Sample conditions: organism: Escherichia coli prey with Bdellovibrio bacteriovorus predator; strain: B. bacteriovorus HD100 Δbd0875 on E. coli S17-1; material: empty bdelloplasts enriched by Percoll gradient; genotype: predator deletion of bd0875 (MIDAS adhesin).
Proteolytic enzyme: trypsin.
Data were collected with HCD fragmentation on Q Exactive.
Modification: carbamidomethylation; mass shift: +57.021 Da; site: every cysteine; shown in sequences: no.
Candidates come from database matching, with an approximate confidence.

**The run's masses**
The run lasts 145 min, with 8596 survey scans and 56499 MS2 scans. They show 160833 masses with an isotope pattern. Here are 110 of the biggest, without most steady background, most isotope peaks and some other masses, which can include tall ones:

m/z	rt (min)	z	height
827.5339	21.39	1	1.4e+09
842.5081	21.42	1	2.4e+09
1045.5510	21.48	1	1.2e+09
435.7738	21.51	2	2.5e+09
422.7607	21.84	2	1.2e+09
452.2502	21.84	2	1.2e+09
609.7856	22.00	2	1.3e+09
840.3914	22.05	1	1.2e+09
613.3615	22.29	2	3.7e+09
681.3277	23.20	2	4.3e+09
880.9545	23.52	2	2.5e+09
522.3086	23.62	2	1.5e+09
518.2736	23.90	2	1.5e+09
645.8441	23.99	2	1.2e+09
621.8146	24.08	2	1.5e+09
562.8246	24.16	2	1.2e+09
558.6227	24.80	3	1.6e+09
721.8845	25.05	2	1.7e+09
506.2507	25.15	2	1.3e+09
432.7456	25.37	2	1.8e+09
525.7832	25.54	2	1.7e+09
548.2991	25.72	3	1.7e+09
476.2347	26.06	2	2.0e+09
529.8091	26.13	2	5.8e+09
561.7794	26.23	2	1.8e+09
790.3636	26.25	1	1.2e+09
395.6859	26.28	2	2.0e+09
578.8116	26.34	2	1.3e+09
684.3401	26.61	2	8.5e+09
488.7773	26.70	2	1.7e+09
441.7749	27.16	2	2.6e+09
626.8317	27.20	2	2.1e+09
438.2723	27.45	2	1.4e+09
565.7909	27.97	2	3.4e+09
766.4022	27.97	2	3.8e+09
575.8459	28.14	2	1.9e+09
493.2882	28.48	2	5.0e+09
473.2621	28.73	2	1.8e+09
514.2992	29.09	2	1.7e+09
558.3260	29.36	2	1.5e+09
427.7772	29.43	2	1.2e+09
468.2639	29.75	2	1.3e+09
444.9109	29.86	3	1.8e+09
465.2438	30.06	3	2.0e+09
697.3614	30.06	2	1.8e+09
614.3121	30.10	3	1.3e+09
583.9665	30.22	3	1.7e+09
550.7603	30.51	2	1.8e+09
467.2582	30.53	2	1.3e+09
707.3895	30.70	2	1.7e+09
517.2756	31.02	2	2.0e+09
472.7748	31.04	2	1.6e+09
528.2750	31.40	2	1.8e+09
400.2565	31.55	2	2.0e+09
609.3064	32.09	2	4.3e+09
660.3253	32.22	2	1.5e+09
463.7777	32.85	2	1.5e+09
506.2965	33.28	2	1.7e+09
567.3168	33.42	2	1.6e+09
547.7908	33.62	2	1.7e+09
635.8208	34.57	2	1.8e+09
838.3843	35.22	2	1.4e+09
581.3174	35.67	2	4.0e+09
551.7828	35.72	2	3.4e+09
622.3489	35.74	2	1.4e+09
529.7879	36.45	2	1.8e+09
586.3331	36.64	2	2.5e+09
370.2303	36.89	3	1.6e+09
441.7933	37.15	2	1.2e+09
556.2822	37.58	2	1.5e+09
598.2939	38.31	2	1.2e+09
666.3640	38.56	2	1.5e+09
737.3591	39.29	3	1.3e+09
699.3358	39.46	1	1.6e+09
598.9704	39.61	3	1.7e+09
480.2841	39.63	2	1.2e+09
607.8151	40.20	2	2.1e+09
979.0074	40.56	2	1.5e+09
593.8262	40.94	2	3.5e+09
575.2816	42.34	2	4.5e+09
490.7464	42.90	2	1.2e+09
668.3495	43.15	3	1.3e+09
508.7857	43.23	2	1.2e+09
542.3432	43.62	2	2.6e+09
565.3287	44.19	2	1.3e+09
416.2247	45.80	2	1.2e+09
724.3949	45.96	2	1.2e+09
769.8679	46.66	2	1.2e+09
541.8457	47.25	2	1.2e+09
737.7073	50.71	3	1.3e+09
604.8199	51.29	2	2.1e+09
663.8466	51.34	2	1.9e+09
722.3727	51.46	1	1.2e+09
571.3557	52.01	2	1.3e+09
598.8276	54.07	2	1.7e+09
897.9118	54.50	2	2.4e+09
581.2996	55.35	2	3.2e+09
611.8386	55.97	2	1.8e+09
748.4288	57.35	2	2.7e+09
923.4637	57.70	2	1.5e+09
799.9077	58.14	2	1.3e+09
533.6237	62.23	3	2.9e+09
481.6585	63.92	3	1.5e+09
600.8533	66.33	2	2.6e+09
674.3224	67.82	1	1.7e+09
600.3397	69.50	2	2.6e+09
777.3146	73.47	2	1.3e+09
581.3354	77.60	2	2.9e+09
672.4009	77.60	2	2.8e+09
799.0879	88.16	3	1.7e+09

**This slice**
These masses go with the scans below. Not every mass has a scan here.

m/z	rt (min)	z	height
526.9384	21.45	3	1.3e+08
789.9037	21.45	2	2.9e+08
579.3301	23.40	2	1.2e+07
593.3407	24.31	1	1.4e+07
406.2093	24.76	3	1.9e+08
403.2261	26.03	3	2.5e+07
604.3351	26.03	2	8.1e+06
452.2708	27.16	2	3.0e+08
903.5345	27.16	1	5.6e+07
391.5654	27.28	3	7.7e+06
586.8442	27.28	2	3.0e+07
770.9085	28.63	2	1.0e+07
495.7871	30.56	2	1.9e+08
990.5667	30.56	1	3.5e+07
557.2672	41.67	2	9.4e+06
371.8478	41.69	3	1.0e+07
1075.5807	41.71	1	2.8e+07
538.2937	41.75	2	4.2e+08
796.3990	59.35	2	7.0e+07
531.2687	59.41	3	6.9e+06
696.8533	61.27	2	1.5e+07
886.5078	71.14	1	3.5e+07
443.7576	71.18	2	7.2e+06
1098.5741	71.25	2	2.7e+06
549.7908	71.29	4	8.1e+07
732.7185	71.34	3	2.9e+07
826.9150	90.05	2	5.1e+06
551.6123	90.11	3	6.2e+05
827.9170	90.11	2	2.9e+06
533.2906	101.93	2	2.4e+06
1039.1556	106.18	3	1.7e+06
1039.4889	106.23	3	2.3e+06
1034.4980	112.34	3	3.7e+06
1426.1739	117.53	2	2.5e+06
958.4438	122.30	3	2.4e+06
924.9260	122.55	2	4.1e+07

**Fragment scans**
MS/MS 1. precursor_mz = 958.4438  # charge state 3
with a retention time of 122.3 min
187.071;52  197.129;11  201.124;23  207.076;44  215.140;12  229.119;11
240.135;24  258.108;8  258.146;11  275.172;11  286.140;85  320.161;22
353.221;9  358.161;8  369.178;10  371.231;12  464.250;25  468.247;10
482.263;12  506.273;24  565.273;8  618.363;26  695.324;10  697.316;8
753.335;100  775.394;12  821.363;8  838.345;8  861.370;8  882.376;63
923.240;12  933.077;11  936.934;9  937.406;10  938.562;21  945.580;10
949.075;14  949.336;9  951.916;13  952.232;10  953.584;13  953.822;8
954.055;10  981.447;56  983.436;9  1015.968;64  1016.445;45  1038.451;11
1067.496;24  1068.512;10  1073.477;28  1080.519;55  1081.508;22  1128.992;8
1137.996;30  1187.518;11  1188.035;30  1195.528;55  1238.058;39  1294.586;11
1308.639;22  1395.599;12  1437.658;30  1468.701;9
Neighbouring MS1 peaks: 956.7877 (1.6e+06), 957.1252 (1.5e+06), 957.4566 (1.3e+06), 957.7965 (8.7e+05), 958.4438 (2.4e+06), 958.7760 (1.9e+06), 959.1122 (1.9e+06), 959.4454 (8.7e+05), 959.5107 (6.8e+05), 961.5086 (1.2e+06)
Explained peaks:
b2+: 187.071
internal IT-H2O: 197.129
internal TV: 201.124
internal IT: 215.140
internal VE: 229.119
a3+: 258.146
b3+: 286.140
internal ELD: 358.161
internal GVIT: 371.231
b5-H2O+: 482.263
y4+: 565.273
y6+: 753.335
y7+: 882.376
y16++: 936.934
y8+: 981.447
y18++: 1015.968
y19++: 1073.477
y9+: 1080.519
y20-H2O++: 1128.992
y20++: 1137.996
y21++: 1187.518
y10+: 1195.528
y22++: 1238.058
y23++: 1294.586
y11+: 1308.639
y12+: 1437.658
First choice: EGVITVEDGTGLQDELDVVEGMQFDR with a sodium ion in place of a proton (+21.982 Da); the site is not settled
Conf.: 90%

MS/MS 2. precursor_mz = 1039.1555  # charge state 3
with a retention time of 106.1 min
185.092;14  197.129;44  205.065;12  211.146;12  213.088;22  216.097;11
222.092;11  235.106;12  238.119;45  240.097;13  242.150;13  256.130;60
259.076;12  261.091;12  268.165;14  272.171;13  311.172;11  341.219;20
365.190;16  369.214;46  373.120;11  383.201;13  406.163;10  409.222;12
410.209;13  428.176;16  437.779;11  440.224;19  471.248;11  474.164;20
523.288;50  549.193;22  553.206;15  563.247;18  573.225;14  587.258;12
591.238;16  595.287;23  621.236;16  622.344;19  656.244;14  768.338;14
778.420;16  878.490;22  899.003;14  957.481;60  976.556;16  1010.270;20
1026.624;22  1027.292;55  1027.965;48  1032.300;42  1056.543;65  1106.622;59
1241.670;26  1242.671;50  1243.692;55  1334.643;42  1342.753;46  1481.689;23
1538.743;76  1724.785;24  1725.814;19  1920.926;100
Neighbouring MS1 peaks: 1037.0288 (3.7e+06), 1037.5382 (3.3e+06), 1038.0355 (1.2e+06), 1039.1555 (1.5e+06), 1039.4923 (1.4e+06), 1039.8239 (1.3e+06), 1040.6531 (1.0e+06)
Explained peaks:
internal PSA-H2O: 238.119
internal PSA: 256.130
internal APV: 268.165
internal PSAL: 369.214
y3+: 409.222
b5-CH4SO+: 428.176
b5-H2O+: 474.164
b6-CH4SO+: 591.238
y5+: 595.287
y8+: 957.481
y9+: 1056.543
y11+: 1334.643
y12+: 1481.689
y13+: 1538.743
y14+: 1724.785
y16+: 1920.926
First choice: TGEM[+15.9949]GYPSALTAPVWGFYDVSFKGESFR
Conf.: 90%

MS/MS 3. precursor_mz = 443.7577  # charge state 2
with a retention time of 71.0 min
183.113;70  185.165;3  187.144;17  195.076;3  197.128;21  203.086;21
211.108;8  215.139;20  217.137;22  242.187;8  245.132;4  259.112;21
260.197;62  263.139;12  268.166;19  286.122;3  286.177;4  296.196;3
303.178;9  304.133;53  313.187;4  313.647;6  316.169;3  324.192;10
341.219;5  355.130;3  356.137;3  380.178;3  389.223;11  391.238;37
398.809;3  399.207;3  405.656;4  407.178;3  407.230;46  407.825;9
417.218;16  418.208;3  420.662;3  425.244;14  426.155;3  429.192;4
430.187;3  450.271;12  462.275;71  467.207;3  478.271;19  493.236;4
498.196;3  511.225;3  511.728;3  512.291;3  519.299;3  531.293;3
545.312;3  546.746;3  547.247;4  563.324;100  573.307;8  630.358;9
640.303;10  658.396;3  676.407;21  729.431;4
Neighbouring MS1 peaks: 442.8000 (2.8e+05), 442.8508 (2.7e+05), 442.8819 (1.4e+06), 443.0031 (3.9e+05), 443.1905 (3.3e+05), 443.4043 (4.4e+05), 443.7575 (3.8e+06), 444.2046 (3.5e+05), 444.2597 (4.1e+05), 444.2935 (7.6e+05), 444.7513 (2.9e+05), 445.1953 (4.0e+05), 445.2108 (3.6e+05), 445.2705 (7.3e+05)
Explained peaks:
a2+: 183.113
internal LT-CO: 187.144
internal LT-H2O: 197.128
internal AM: 203.086
b2+: 211.108
internal LT: 215.139
internal MI-CO: 217.137
y2-H2O+: 242.187
internal MI: 245.132
y2+: 260.197
internal LTA-H2O: 268.166
internal TAM-H2O: 286.122
internal LTA: 286.177
a3+: 296.196
internal TAM: 304.133
internal AMI: 316.169
b3+: 324.192
y3+: 391.238
b4-H2O+: 407.230
internal LTAM: 417.218
b4+: 425.244
y4+: 462.275
b5-H2O+: 478.271
y5-H2O+: 545.312
y5+: 563.324
y6-H2O+: 658.396
y6+: 676.407
First choice: [-17.0265]-QVLTAMIK
Conf.: 99%

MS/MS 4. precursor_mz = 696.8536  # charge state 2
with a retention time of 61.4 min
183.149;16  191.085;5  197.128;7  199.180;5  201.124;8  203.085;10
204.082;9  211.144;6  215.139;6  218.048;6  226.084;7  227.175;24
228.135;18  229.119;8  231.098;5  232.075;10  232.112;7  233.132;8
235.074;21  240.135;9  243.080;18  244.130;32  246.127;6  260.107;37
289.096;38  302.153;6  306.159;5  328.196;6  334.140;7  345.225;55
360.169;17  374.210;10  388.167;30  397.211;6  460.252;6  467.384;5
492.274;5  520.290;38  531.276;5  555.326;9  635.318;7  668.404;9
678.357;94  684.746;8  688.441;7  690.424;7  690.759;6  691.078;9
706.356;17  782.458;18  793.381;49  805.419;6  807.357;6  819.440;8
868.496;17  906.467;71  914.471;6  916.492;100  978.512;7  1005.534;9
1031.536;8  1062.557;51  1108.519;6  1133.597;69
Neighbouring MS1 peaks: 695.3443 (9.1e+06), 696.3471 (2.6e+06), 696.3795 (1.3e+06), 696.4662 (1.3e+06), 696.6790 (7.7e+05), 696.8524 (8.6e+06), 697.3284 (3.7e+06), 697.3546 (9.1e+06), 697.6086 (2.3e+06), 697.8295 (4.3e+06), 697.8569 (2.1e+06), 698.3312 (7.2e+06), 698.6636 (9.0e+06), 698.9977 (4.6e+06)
Explained peaks:
internal ID-CO: 201.124
internal CA-CO: 204.082
internal AGV: 228.135
internal ID: 229.119
internal CA: 232.075
a2+: 232.112
b2+: 260.107
internal CAG: 289.096
y3-NH3+: 328.196
internal DFA: 334.140
y3+: 345.225
a4+: 360.169
b4+: 388.167
y4+: 460.252
y6+: 678.357
y7+: 793.381
y8+: 906.467
y9+: 1005.534
y10+: 1062.557
y11+: 1133.597
First choice: VCAGVIDFADAVR
Conf.: 99%

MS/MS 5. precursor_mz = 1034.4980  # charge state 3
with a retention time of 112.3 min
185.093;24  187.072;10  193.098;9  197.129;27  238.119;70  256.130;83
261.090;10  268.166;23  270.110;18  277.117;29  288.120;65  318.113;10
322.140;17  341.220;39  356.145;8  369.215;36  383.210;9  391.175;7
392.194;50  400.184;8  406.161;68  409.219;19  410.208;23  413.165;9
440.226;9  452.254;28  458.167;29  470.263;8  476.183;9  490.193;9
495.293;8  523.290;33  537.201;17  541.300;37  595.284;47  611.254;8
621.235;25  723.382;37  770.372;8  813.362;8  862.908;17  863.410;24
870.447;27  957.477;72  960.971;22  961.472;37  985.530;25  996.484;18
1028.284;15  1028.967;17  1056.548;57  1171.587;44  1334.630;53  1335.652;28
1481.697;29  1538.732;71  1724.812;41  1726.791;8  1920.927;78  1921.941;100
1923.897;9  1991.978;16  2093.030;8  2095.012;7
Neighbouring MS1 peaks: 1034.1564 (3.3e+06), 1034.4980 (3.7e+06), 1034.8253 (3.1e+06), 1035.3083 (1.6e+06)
Explained peaks:
internal PS: 185.093
internal GE: 187.072
internal PV: 197.129
internal PSA-H2O: 238.119
internal PSA: 256.130
internal EM: 261.090
internal APV: 268.166
b3-H2O+: 270.110
b3+: 288.120
internal GEM: 318.113
internal PSAL: 369.215
internal PVW: 383.210
internal WGF: 391.175
y3-NH3+: 392.194
y3+: 409.219
internal PVWG: 440.226
b5-H2O+: 458.167
internal PSALT: 470.263
b5+: 476.183
internal PSALTA: 541.300
y5+: 595.284
b6-H2O+: 621.235
y6+: 723.382
y14++: 862.908
y14++ M+1: 863.410
y7+: 870.447
y8+: 957.477
y16++: 960.971
y16++ M+1: 961.472
y17++: 996.484
y9+: 1056.548
y10+: 1171.587
y11+: 1334.630
y12+: 1481.697
y13+: 1538.732
y14+: 1724.812
y16+: 1920.927
y16+ M+1: 1921.941
y17+: 1991.978
y18+: 2093.030
First choice: TGEMGYPSALTAPVWGFYDVSFKGESFR at M+2
Conf.: 99%

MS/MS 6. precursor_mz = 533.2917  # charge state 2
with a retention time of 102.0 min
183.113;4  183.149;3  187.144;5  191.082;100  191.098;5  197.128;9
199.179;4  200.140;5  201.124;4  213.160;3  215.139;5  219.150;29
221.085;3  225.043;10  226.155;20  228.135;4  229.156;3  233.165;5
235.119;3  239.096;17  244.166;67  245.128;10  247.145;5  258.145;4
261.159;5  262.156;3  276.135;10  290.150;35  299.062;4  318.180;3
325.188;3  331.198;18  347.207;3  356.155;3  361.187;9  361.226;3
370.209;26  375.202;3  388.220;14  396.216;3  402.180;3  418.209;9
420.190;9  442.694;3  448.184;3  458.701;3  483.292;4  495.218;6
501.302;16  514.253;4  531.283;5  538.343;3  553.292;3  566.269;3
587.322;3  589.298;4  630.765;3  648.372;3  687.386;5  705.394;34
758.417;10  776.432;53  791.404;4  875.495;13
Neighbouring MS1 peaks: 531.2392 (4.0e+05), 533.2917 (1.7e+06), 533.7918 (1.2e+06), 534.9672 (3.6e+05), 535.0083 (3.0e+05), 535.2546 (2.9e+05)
Explained peaks:
b1+: 191.082
y2-H2O+: 226.155
internal VAG: 228.135
internal FI-CO: 233.165
y2+: 244.166
internal IGS: 258.145
internal FI: 261.159
a2+: 262.156
internal AGF: 276.135
b2+: 290.150
internal GFI: 318.180
y3+: 331.198
b3+: 361.187
y4-H2O+: 370.209
internal VAGF: 375.202
y4+: 388.220
b4+: 418.209
y5-H2O+: 483.292
y5+: 501.302
y6+: 648.372
y7-H2O+: 687.386
y7+: 705.394
y8-H2O+: 758.417
y8+: 776.432
y9+: 875.495
First choice: [+43.0058]-FVAGFIGSPK
Conf.: 90%

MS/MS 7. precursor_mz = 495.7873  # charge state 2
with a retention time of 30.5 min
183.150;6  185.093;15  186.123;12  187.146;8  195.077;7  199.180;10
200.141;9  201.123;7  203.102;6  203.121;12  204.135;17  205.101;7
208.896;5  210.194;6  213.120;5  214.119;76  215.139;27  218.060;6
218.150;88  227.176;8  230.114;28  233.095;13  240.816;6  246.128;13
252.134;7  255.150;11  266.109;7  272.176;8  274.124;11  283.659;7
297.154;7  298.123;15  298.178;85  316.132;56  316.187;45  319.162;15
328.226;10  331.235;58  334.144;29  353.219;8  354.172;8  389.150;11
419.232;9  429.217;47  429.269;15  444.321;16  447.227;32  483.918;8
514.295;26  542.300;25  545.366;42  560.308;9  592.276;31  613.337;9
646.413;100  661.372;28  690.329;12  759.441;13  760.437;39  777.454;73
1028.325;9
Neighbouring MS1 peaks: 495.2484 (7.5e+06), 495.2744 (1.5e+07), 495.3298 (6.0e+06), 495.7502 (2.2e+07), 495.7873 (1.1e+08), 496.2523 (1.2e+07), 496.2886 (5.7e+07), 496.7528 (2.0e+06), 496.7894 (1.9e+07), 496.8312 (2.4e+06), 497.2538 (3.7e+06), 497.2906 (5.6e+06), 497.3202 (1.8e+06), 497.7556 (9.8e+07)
Explained peaks:
a3+: 186.123
y2-H2O+: 200.141
y2-NH3+: 201.123
b3+: 214.119
y2+: 218.150
internal TTL-H2O: 298.178
internal MTT-H2O: 316.132
internal TTL: 316.187
internal TLI: 328.226
y3+: 331.235
internal MTT: 334.144
internal TTLI: 429.269
y4+: 444.321
internal MTTL: 447.227
y5+: 545.366
y6+: 646.413
y7-H2O+: 759.441
y7+: 777.454
First choice: GGVMTTLIAK
Conf.: 99%

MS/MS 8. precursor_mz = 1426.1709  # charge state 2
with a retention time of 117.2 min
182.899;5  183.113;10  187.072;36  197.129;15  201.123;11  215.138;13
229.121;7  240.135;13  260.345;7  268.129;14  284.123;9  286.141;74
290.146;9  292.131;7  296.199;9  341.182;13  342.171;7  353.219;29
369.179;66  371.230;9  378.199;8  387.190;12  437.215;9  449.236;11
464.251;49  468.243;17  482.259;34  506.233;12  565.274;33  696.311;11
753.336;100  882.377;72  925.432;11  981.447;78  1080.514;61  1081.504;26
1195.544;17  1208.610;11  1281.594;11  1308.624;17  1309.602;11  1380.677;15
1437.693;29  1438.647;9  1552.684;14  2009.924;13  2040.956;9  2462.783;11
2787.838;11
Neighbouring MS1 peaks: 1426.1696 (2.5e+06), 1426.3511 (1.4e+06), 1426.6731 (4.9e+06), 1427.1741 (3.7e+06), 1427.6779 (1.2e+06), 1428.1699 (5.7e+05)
Against scan 1, the neutral mass is about 21.98 Da lighter. Shared peaks include that scan's b3+, y4+, y6+, y7+, y8+, y9+, y10+ and y11+.
Explained peaks:
internal TV-H2O: 183.113
b2+: 187.072
internal IT-H2O: 197.129
internal TV: 201.123
internal IT: 215.138
internal VE: 229.121
b3-H2O+: 268.129
b3+: 286.141
y2+: 290.146
internal GVIT: 371.230
y3+: 437.215
b5-H2O+: 482.259
y4+: 565.274
y5+: 696.311
y6+: 753.336
y7+: 882.377
y8+: 981.447
y9+: 1080.514
y10+: 1195.544
y11+: 1308.624
y13+: 1552.684
First choice: EGVITVEDGTGLQDELDVVEGMQFDR
Conf.: 98%

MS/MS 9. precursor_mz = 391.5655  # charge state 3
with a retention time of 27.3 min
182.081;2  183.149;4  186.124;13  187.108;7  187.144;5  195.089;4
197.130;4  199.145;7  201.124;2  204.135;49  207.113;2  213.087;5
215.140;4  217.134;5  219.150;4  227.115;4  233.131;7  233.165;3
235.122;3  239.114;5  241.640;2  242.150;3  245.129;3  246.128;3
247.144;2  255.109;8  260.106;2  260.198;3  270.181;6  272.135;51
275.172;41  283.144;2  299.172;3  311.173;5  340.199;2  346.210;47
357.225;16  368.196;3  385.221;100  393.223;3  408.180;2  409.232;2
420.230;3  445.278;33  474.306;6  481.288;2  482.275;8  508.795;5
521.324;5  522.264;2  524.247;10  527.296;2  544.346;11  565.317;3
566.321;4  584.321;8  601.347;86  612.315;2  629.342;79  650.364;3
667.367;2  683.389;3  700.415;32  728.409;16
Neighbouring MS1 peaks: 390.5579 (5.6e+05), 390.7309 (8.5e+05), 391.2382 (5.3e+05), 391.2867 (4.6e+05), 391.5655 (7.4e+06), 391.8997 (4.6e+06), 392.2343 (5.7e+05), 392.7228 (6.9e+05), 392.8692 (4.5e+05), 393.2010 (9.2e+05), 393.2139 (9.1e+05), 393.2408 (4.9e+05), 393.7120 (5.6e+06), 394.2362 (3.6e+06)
Explained peaks:
y2-H2O+: 186.124
y2-NH3+: 187.108
internal VV: 199.145
y2+: 204.135
internal PF-CO: 217.134
internal FV-CO: 219.150
b4++: 241.640
internal VAA: 242.150
internal PF: 245.129
internal FV: 247.144
b2-NH3+: 255.109
internal VVA: 270.181
b2+: 272.135
y3+: 275.172
internal VAAG: 299.172
y4+: 346.210
a3+: 357.225
b3-NH3+: 368.196
b3+: 385.221
y5+: 445.278
b4+: 482.275
y10++: 508.795
y6+: 544.346
a5+: 601.347
b5-NH3+: 612.315
b5+: 629.342
a6+: 700.415
b6+: 728.409
First choice: RDLPFVVAAGK
Conf.: 99%

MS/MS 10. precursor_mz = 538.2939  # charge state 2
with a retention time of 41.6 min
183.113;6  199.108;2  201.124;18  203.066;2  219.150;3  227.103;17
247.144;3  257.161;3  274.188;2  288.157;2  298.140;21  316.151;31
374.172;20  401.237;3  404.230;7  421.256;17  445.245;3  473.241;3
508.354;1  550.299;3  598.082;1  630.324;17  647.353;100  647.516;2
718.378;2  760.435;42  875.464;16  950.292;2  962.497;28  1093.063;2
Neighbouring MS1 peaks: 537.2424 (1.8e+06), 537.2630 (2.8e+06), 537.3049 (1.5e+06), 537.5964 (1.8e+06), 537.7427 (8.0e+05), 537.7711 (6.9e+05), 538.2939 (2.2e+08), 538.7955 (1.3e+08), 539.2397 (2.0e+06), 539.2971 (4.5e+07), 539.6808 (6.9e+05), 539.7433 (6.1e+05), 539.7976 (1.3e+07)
Explained peaks:
b2-H2O+: 183.113
internal PE-CO: 199.108
b2+: 201.124
internal SD: 203.066
internal FV-CO: 219.150
internal PE: 227.103
internal FV: 247.144
y2-NH3+: 257.161
y2+: 274.188
a3+: 288.157
b3-H2O+: 298.140
b3+: 316.151
internal PEF: 374.172
y3-NH3+: 404.230
y3+: 421.256
y8-NH3++: 473.241
y4+: 550.299
y5-NH3+: 630.324
y5+: 647.353
y6+: 760.435
y7+: 875.464
y8+: 962.497
First choice: ISDIPEFVR
Conf.: 99%

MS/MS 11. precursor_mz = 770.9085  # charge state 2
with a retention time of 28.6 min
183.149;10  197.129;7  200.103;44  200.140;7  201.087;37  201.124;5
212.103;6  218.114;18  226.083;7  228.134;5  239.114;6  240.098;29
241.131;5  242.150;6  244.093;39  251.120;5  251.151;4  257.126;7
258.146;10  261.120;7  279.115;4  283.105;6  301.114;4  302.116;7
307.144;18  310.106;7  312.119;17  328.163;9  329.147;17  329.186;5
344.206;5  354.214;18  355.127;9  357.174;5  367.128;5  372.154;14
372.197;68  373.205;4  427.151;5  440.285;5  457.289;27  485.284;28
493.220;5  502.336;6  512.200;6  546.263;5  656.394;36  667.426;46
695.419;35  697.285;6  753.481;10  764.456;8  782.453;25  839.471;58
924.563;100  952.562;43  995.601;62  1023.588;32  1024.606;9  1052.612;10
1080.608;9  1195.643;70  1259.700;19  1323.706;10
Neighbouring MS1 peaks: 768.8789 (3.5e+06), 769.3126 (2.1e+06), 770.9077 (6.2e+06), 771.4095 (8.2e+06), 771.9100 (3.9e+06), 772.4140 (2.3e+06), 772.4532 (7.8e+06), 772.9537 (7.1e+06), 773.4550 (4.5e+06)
Explained peaks:
y2-H2O+: 200.103
y2-NH3+: 201.087
y2+: 218.114
internal GIA: 242.150
internal AGD: 244.093
internal ISG: 258.146
internal GDQ: 301.114
y3-H2O+: 328.163
y3-NH3+: 329.147
a4+: 344.206
internal IAGD: 357.174
internal DQQ: 372.154
b4+: 372.197
a5+: 457.289
b5+: 485.284
a7+: 667.426
b7+: 695.419
b8-H2O+: 764.456
b8+: 782.453
b9+: 839.471
a10+: 924.563
b10+: 952.562
a11+: 995.601
b11+: 1023.588
b12+: 1080.608
b13+: 1195.643
b14+: 1323.706
First choice: GGTRIPISGIAGDQQA
Conf.: 99%

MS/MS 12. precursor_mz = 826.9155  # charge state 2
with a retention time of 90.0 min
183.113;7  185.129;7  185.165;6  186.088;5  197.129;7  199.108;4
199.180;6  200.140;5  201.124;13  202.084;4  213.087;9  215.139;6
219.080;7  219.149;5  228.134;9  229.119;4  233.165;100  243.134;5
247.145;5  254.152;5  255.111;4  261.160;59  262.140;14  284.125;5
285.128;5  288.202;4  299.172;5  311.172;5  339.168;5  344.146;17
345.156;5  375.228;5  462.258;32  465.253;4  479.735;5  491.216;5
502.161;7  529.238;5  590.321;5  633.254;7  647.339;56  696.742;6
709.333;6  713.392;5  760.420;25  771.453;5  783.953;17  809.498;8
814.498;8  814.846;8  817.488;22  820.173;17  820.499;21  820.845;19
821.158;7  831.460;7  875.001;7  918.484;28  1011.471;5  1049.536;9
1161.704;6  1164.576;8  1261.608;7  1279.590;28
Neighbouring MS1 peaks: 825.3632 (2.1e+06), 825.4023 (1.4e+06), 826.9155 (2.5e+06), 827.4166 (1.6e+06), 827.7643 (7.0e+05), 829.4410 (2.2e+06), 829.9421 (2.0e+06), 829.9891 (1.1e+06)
Explained peaks:
internal SL-H2O: 183.113
internal AI: 185.129
internal GQ: 186.088
internal SL: 201.124
internal MS: 219.080
internal ID: 229.119
a2+: 233.165
b2+: 261.160
y2+: 262.140
internal IGQ: 299.172
internal IDD: 344.146
y3+: 375.228
y4+: 462.258
internal FIDD: 491.216
y5+: 590.321
y6+: 647.339
y7+: 760.420
y8+: 831.460
y9+: 918.484
y10+: 1049.536
y11+: 1164.576
y12+: 1279.590
First choice: LFIDDMSAIGQSLDK
Conf.: 99%

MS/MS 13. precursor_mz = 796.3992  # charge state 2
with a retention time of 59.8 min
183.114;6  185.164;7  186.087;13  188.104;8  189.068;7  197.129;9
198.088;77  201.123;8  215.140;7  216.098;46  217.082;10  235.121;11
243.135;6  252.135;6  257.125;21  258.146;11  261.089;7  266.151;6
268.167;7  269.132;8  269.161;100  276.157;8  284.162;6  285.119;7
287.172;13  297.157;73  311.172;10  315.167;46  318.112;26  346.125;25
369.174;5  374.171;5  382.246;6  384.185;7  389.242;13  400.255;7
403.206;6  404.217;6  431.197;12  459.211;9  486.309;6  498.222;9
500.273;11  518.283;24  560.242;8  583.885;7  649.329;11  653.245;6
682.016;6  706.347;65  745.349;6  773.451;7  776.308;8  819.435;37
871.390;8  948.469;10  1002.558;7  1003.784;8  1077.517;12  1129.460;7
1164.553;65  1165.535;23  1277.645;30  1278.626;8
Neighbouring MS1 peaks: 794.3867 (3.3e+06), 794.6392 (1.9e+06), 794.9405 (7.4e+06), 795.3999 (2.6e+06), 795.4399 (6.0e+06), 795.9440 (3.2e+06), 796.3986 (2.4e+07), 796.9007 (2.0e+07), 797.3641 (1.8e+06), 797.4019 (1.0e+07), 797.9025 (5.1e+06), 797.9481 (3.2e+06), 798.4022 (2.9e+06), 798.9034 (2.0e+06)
Explained peaks:
internal TV-H2O: 183.114
a3+: 188.104
b3-H2O+: 198.088
internal TV: 201.123
internal EI-CO: 215.140
b3+: 216.098
internal SE: 217.082
internal EI: 243.135
y2-H2O+: 258.146
y2+: 276.157
a4+: 287.172
b4-H2O+: 297.157
b4+: 315.167
internal GME: 318.112
internal SEE: 346.125
y3+: 389.242
internal EIGM: 431.197
internal ISEE: 459.211
y4-H2O+: 500.273
y4+: 518.283
y5+: 649.329
y6+: 706.347
y7+: 819.435
y8+: 948.469
y9+: 1077.517
y10+: 1164.553
y11+: 1277.645
First choice: GGTVISEEIGMELEK
Conf.: 99%

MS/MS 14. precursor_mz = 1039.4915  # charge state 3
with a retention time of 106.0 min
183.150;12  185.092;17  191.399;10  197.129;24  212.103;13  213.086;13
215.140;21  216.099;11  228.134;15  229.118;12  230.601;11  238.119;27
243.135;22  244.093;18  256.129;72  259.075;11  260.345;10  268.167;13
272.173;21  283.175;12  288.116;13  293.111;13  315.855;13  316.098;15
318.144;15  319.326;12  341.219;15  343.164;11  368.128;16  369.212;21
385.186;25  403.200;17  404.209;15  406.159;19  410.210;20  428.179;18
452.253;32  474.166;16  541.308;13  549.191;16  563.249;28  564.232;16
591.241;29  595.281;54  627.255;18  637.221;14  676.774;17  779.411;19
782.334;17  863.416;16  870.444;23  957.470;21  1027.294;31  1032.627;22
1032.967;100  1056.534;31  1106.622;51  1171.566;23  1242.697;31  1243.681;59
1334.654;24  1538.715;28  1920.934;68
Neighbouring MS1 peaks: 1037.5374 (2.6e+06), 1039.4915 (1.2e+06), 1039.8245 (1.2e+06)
Explained peaks:
internal PSA-H2O: 238.119
internal PSA: 256.129
b3+: 288.116
internal GYP: 318.144
internal M[+15.9949]GY: 368.128
internal PSAL: 369.212
b5-H2O+: 474.166
b6-CH4SO+: 591.241
y5+: 595.281
b6-H2O+: 637.221
y7+: 870.444
y8+: 957.470
y9+: 1056.534
y10+: 1171.566
y13+: 1538.715
y16+: 1920.934
First choice: TGEM[+15.9949]GYPSALTAPVWGFYDVSFKGESFR at M+1
Conf.: 90%

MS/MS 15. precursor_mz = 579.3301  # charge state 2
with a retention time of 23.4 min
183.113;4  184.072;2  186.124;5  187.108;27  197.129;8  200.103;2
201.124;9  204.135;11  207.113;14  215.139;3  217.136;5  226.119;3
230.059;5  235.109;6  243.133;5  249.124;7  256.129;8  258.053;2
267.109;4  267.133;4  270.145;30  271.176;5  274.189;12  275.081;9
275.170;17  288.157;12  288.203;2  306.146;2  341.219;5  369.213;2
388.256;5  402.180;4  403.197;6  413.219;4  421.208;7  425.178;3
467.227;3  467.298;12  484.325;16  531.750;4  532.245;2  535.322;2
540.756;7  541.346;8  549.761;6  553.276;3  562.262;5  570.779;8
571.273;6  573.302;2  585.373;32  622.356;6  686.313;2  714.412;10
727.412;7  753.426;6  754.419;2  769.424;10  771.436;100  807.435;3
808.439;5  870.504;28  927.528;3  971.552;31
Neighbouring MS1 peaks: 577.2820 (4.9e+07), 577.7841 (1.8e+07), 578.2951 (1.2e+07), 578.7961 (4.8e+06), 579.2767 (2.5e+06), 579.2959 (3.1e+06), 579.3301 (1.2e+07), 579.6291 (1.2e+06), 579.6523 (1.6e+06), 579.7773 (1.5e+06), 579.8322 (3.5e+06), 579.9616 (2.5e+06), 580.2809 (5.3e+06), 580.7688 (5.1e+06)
Explained peaks:
internal VT-H2O: 183.113
b2+: 187.108
internal PV: 197.129
internal VT: 201.124
b3-H2O+: 270.145
y2-NH3+: 271.176
b3+: 288.157
y2+: 288.203
b4-H2O+: 369.213
y4-NH3+: 467.298
y4+: 484.325
y5+: 585.373
y6+: 714.412
y7-H2O+: 753.426
y7+: 771.436
y8+: 870.504
y9+: 971.552
First choice: SVTVGETPVIR
Conf.: 99%

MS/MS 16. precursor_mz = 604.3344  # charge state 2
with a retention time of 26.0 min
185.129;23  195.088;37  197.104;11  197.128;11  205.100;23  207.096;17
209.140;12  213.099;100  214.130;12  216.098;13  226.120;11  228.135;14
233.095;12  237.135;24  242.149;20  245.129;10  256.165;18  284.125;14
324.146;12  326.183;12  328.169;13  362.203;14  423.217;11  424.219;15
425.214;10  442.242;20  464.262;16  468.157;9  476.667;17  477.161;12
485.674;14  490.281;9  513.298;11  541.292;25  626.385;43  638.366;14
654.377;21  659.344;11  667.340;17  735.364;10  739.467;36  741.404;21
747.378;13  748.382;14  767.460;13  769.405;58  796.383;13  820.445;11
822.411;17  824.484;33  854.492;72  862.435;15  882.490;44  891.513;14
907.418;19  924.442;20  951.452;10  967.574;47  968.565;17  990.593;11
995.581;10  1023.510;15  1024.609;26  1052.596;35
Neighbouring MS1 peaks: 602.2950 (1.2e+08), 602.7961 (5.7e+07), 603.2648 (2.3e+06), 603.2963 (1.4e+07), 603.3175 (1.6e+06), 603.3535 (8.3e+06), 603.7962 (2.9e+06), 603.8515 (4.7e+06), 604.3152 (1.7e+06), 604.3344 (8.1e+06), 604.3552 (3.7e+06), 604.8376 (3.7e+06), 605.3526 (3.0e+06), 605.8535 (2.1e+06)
Explained peaks:
y2-H2O+: 195.088
y2+: 213.099
y3+: 326.183
internal PVM: 328.169
b4-NH3+: 425.214
b4+: 442.242
y9++: 490.281
b6+: 638.366
b7+: 769.405
a8+: 854.492
b8+: 882.490
a9+: 967.574
b9+: 995.581
b10+: 1052.596
First choice: LDGRPVMIIGH
Conf.: 99%

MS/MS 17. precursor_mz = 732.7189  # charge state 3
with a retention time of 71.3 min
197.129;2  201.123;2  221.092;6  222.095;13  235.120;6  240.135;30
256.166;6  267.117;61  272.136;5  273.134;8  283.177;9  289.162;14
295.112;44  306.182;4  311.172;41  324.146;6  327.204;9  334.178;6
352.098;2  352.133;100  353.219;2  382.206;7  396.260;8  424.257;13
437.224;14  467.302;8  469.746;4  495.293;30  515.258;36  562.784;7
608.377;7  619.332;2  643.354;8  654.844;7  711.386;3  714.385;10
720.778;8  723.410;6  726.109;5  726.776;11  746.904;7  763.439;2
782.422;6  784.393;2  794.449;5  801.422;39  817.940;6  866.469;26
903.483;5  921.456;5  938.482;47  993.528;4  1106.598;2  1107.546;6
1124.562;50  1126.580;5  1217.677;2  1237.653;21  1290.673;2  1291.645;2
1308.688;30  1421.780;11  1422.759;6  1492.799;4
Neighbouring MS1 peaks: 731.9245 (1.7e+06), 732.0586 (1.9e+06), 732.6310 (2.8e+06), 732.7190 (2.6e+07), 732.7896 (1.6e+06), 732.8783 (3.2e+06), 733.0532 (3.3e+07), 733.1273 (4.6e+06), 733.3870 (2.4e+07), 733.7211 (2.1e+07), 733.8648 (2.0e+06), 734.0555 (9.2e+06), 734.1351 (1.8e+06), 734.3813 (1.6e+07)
Explained peaks:
internal YG: 221.092
internal PAA: 240.135
internal AAI: 256.166
a2+: 267.117
y2-NH3+: 272.136
y2+: 289.162
b2+: 295.112
internal PAAA: 311.172
internal WH: 324.146
internal AAAI: 327.204
internal YGL: 334.178
b3+: 352.133
internal LPAA: 353.219
internal PAAAI: 424.257
y8++: 469.746
internal PAAAIA: 495.293
y4+: 515.258
y9++: 562.784
y10++: 619.332
y5+: 643.354
y11++: 654.844
y12++: 711.386
y6+: 714.385
y13++: 746.904
y14++: 782.422
y7-NH3+: 784.393
y7+: 801.422
y15++: 817.940
y16++: 866.469
y8-NH3+: 921.456
y8+: 938.482
y9-NH3+: 1107.546
y9+: 1124.562
y10+: 1237.653
y11-H2O+: 1290.673
y11-NH3+: 1291.645
y11+: 1308.688
y12+: 1421.780
y13+: 1492.799
First choice: MYGLPAAAIAIWHSAKPENR
Conf.: 99%

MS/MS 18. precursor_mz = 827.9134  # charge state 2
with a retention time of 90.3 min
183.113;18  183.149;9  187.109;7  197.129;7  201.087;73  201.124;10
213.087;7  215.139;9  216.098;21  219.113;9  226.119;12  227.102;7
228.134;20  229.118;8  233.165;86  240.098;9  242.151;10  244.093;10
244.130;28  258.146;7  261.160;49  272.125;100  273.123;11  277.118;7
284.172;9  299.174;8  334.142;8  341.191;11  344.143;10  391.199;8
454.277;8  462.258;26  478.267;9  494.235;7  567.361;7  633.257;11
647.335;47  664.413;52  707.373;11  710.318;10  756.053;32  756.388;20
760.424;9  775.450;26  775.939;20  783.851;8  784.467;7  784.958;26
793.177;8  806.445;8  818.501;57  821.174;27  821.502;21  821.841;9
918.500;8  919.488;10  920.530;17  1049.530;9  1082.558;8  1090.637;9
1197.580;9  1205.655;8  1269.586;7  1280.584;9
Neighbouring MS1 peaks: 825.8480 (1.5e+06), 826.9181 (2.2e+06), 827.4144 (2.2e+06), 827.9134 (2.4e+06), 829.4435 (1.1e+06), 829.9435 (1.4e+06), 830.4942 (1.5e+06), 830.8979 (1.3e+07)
Explained peaks:
a2+: 233.165
internal AIG: 242.151
y2-H2O+: 244.130
b2+: 261.160
internal IGQ: 299.174
internal IDD: 344.143
y4+: 462.258
y6+: 647.335
y7+: 760.424
y9+: 918.500
y10+: 1049.530
First choice: LFIDDMSAIGQSLDK at M+2
Conf.: 80%

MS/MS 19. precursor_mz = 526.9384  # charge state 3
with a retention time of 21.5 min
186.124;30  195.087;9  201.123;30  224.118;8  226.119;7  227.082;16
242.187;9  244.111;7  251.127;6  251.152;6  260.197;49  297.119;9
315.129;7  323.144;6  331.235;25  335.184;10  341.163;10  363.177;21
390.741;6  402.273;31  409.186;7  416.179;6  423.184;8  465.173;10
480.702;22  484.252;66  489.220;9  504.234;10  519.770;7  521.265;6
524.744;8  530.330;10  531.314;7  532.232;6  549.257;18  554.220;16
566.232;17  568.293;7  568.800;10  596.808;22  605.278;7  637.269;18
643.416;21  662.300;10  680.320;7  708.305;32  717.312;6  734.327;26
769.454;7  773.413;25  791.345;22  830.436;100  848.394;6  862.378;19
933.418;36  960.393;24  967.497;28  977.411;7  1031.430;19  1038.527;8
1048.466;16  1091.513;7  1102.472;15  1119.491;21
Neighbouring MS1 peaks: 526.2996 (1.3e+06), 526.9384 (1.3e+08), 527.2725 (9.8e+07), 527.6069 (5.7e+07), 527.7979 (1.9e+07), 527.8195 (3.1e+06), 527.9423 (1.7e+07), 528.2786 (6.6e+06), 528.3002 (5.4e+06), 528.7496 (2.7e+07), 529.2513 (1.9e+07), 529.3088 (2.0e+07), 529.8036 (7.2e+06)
Explained peaks:
b2+: 201.123
internal GPA: 226.119
y2-H2O+: 242.187
y2+: 260.197
internal ANE-H2O: 297.119
internal ANE: 315.129
internal AHGG: 323.144
y3+: 331.235
internal WGP: 341.163
internal GPAH: 363.177
y4+: 402.273
y10++: 484.252
y11++: 519.770
precursor-NH3+++: 521.265
y5+: 531.314
y12++: 568.293
y13++: 596.808
y8+: 773.413
y9+: 830.436
y10+: 967.497
y11+: 1038.527
First choice: SLWGPAHGGANEAALK
Conf.: 99%

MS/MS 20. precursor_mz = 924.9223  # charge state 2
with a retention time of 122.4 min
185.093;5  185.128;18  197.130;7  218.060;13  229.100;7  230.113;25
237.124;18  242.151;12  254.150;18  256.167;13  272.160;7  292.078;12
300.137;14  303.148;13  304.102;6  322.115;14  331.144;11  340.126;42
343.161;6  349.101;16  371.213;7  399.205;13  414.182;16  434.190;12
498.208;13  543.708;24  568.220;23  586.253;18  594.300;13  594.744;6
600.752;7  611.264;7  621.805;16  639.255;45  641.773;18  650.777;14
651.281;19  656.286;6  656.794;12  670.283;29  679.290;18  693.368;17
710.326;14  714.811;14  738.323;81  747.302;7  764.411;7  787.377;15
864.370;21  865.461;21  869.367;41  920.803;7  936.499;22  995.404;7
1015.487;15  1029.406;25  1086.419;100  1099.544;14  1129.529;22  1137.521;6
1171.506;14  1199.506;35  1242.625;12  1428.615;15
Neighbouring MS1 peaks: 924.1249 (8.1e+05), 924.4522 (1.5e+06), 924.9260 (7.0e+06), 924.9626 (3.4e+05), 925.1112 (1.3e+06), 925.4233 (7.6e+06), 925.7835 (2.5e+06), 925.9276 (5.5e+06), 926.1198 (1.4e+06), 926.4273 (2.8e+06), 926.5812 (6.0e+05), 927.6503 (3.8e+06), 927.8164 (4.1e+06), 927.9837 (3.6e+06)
Explained peaks:
internal AL: 185.128
internal CG: 218.060
internal PM: 229.100
internal TGA: 230.113
y2+: 237.124
internal GAL: 242.151
internal GIT-H2O: 254.150
internal ALA: 256.167
internal GIT: 272.160
internal MC: 292.078
internal PMA: 300.137
b3-H2O+: 322.115
internal CGI: 331.144
b3+: 340.126
internal MCG: 349.101
internal PMAV: 399.205
b10++: 543.708
b5+: 568.220
a6+: 611.264
b6+: 639.255
b12-H2O++: 641.773
b12++: 650.777
b12++ M+1: 651.281
b13-H2O++: 670.283
b13++: 679.290
a7+: 710.326
b14++: 714.811
b7+: 738.323
b8+: 869.367
b9+: 1029.406
b10+: 1086.419
a11+: 1171.506
b11+: 1199.506
b14+: 1428.615
First choice: DSHPMAVMCGITGALAAF
Conf.: 99%

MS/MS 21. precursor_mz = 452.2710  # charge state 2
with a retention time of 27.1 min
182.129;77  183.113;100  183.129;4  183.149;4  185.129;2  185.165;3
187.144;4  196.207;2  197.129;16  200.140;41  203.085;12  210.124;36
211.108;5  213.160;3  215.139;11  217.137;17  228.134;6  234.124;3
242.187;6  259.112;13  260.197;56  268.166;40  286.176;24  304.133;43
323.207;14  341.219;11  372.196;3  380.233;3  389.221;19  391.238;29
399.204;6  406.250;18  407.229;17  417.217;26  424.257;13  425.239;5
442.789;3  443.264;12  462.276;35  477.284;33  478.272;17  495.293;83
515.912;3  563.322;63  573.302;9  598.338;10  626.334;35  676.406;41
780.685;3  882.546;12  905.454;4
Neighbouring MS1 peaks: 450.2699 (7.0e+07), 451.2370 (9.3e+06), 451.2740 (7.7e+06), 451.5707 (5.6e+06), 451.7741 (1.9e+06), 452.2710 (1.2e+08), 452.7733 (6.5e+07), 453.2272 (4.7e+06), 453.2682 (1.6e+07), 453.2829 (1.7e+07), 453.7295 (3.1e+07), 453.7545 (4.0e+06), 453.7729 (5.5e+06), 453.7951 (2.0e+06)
Against scan 3, the neutral mass is about 17.03 Da heavier. Shared peaks include that scan's y2+, y3+, y4+, y5+ and y6+. Moved by the same mass: scan 3's b2+ to 228.134, b3+ to 341.219.
Explained peaks:
internal VL-CO: 185.165
internal LT-CO: 187.144
internal LT-H2O: 197.129
a2+: 200.140
internal AM: 203.085
b2-H2O+: 210.124
b2-NH3+: 211.108
internal VL: 213.160
internal LT: 215.139
b2+: 228.134
y2-H2O+: 242.187
y2+: 260.197
internal LTA-H2O: 268.166
internal LTA: 286.176
internal TAM: 304.133
b3-H2O+: 323.207
b3+: 341.219
y3+: 391.238
internal LTAM: 417.217
b4-H2O+: 424.257
b4-NH3+: 425.239
precursor-H2O++: 443.264
y4+: 462.276
b5-H2O+: 495.293
y5+: 563.322
b6-H2O+: 626.334
y6+: 676.406
First choice: QVLTAMIK
Conf.: 99%

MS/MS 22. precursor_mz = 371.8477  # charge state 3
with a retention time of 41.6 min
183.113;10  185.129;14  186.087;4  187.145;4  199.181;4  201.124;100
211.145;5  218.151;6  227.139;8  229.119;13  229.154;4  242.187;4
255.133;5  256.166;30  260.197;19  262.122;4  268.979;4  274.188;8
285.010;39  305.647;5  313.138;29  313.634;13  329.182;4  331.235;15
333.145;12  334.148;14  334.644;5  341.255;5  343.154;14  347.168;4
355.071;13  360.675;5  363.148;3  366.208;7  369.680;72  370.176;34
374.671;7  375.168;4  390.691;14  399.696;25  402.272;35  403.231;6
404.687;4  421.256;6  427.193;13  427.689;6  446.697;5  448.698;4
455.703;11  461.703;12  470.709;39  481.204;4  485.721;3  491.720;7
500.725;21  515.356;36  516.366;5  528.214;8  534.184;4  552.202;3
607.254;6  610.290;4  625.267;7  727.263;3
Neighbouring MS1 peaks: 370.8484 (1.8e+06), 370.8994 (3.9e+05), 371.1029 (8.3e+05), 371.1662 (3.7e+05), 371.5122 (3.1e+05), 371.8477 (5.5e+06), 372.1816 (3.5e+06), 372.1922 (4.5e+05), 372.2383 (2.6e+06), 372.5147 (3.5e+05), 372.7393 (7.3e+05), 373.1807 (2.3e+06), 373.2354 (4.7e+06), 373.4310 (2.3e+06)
Against scan 10, the neutral mass is about 37.95 Da heavier. The peaks in common include that scan's b2+, y2+ and y3+.
Explained peaks:
b2-H2O+: 183.113
b2+: 201.124
y2+: 274.188
y5-H2O++: 334.148
y5-NH3++: 334.644
y5++: 343.154
y6-H2O++: 390.691
y6++: 399.696
y3+: 421.256
y7-NH3++: 448.698
y8-H2O++: 491.720
y8++: 500.725
First choice: ISDIPEFVR and a calcium ion in place of two protons (+37.947 Da), position not fixed by the fragments
Conf.: 90%

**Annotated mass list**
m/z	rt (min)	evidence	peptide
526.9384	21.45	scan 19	SLWGPAHGGANEAALK
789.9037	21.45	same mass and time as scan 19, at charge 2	SLWGPAHGGANEAALK
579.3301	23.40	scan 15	SVTVGETPVIR
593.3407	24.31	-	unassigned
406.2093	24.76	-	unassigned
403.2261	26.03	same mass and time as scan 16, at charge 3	LDGRPVMIIGH
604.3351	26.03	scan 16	LDGRPVMIIGH
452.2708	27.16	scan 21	QVLTAMIK
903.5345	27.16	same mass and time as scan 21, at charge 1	QVLTAMIK
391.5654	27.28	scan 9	RDLPFVVAAGK
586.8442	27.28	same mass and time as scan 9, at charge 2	RDLPFVVAAGK
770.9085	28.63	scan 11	GGTRIPISGIAGDQQA
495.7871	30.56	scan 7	GGVMTTLIAK
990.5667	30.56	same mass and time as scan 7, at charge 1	GGVMTTLIAK
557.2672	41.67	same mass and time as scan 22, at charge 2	ISDIPEFVR + a calcium ion in place of two protons (+37.947 Da) (site open)
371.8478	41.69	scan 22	ISDIPEFVR and a calcium ion in place of two protons (+37.947 Da), position not fixed by the fragments
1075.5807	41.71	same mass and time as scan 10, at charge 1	ISDIPEFVR
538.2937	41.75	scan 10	ISDIPEFVR
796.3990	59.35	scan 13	GGTVISEEIGMELEK
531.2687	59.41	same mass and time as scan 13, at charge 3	GGTVISEEIGMELEK
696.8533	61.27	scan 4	VCAGVIDFADAVR
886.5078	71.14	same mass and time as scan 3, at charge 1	[-17.0265]-QVLTAMIK
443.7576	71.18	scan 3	[-17.0265]-QVLTAMIK
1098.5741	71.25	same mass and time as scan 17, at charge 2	MYGLPAAAIAIWHSAKPENR
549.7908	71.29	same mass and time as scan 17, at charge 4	MYGLPAAAIAIWHSAKPENR
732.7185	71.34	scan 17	MYGLPAAAIAIWHSAKPENR
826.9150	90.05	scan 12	LFIDDMSAIGQSLDK
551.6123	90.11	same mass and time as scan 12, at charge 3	LFIDDMSAIGQSLDK
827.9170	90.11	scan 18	LFIDDMSAIGQSLDK at M+2 (uncertain)
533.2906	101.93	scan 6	[+43.0058]-FVAGFIGSPK
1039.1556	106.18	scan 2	TGEM[+15.9949]GYPSALTAPVWGFYDVSFKGESFR
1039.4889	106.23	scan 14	TGEM[+15.9949]GYPSALTAPVWGFYDVSFKGESFR at M+1
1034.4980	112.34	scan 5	TGEMGYPSALTAPVWGFYDVSFKGESFR at M+2
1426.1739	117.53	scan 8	EGVITVEDGTGLQDELDVVEGMQFDR
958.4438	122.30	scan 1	EGVITVEDGTGLQDELDVVEGMQFDR, carrying a sodium ion in place of a proton (+21.982 Da) at an undetermined site
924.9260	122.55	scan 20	DSHPMAVMCGITGALAAF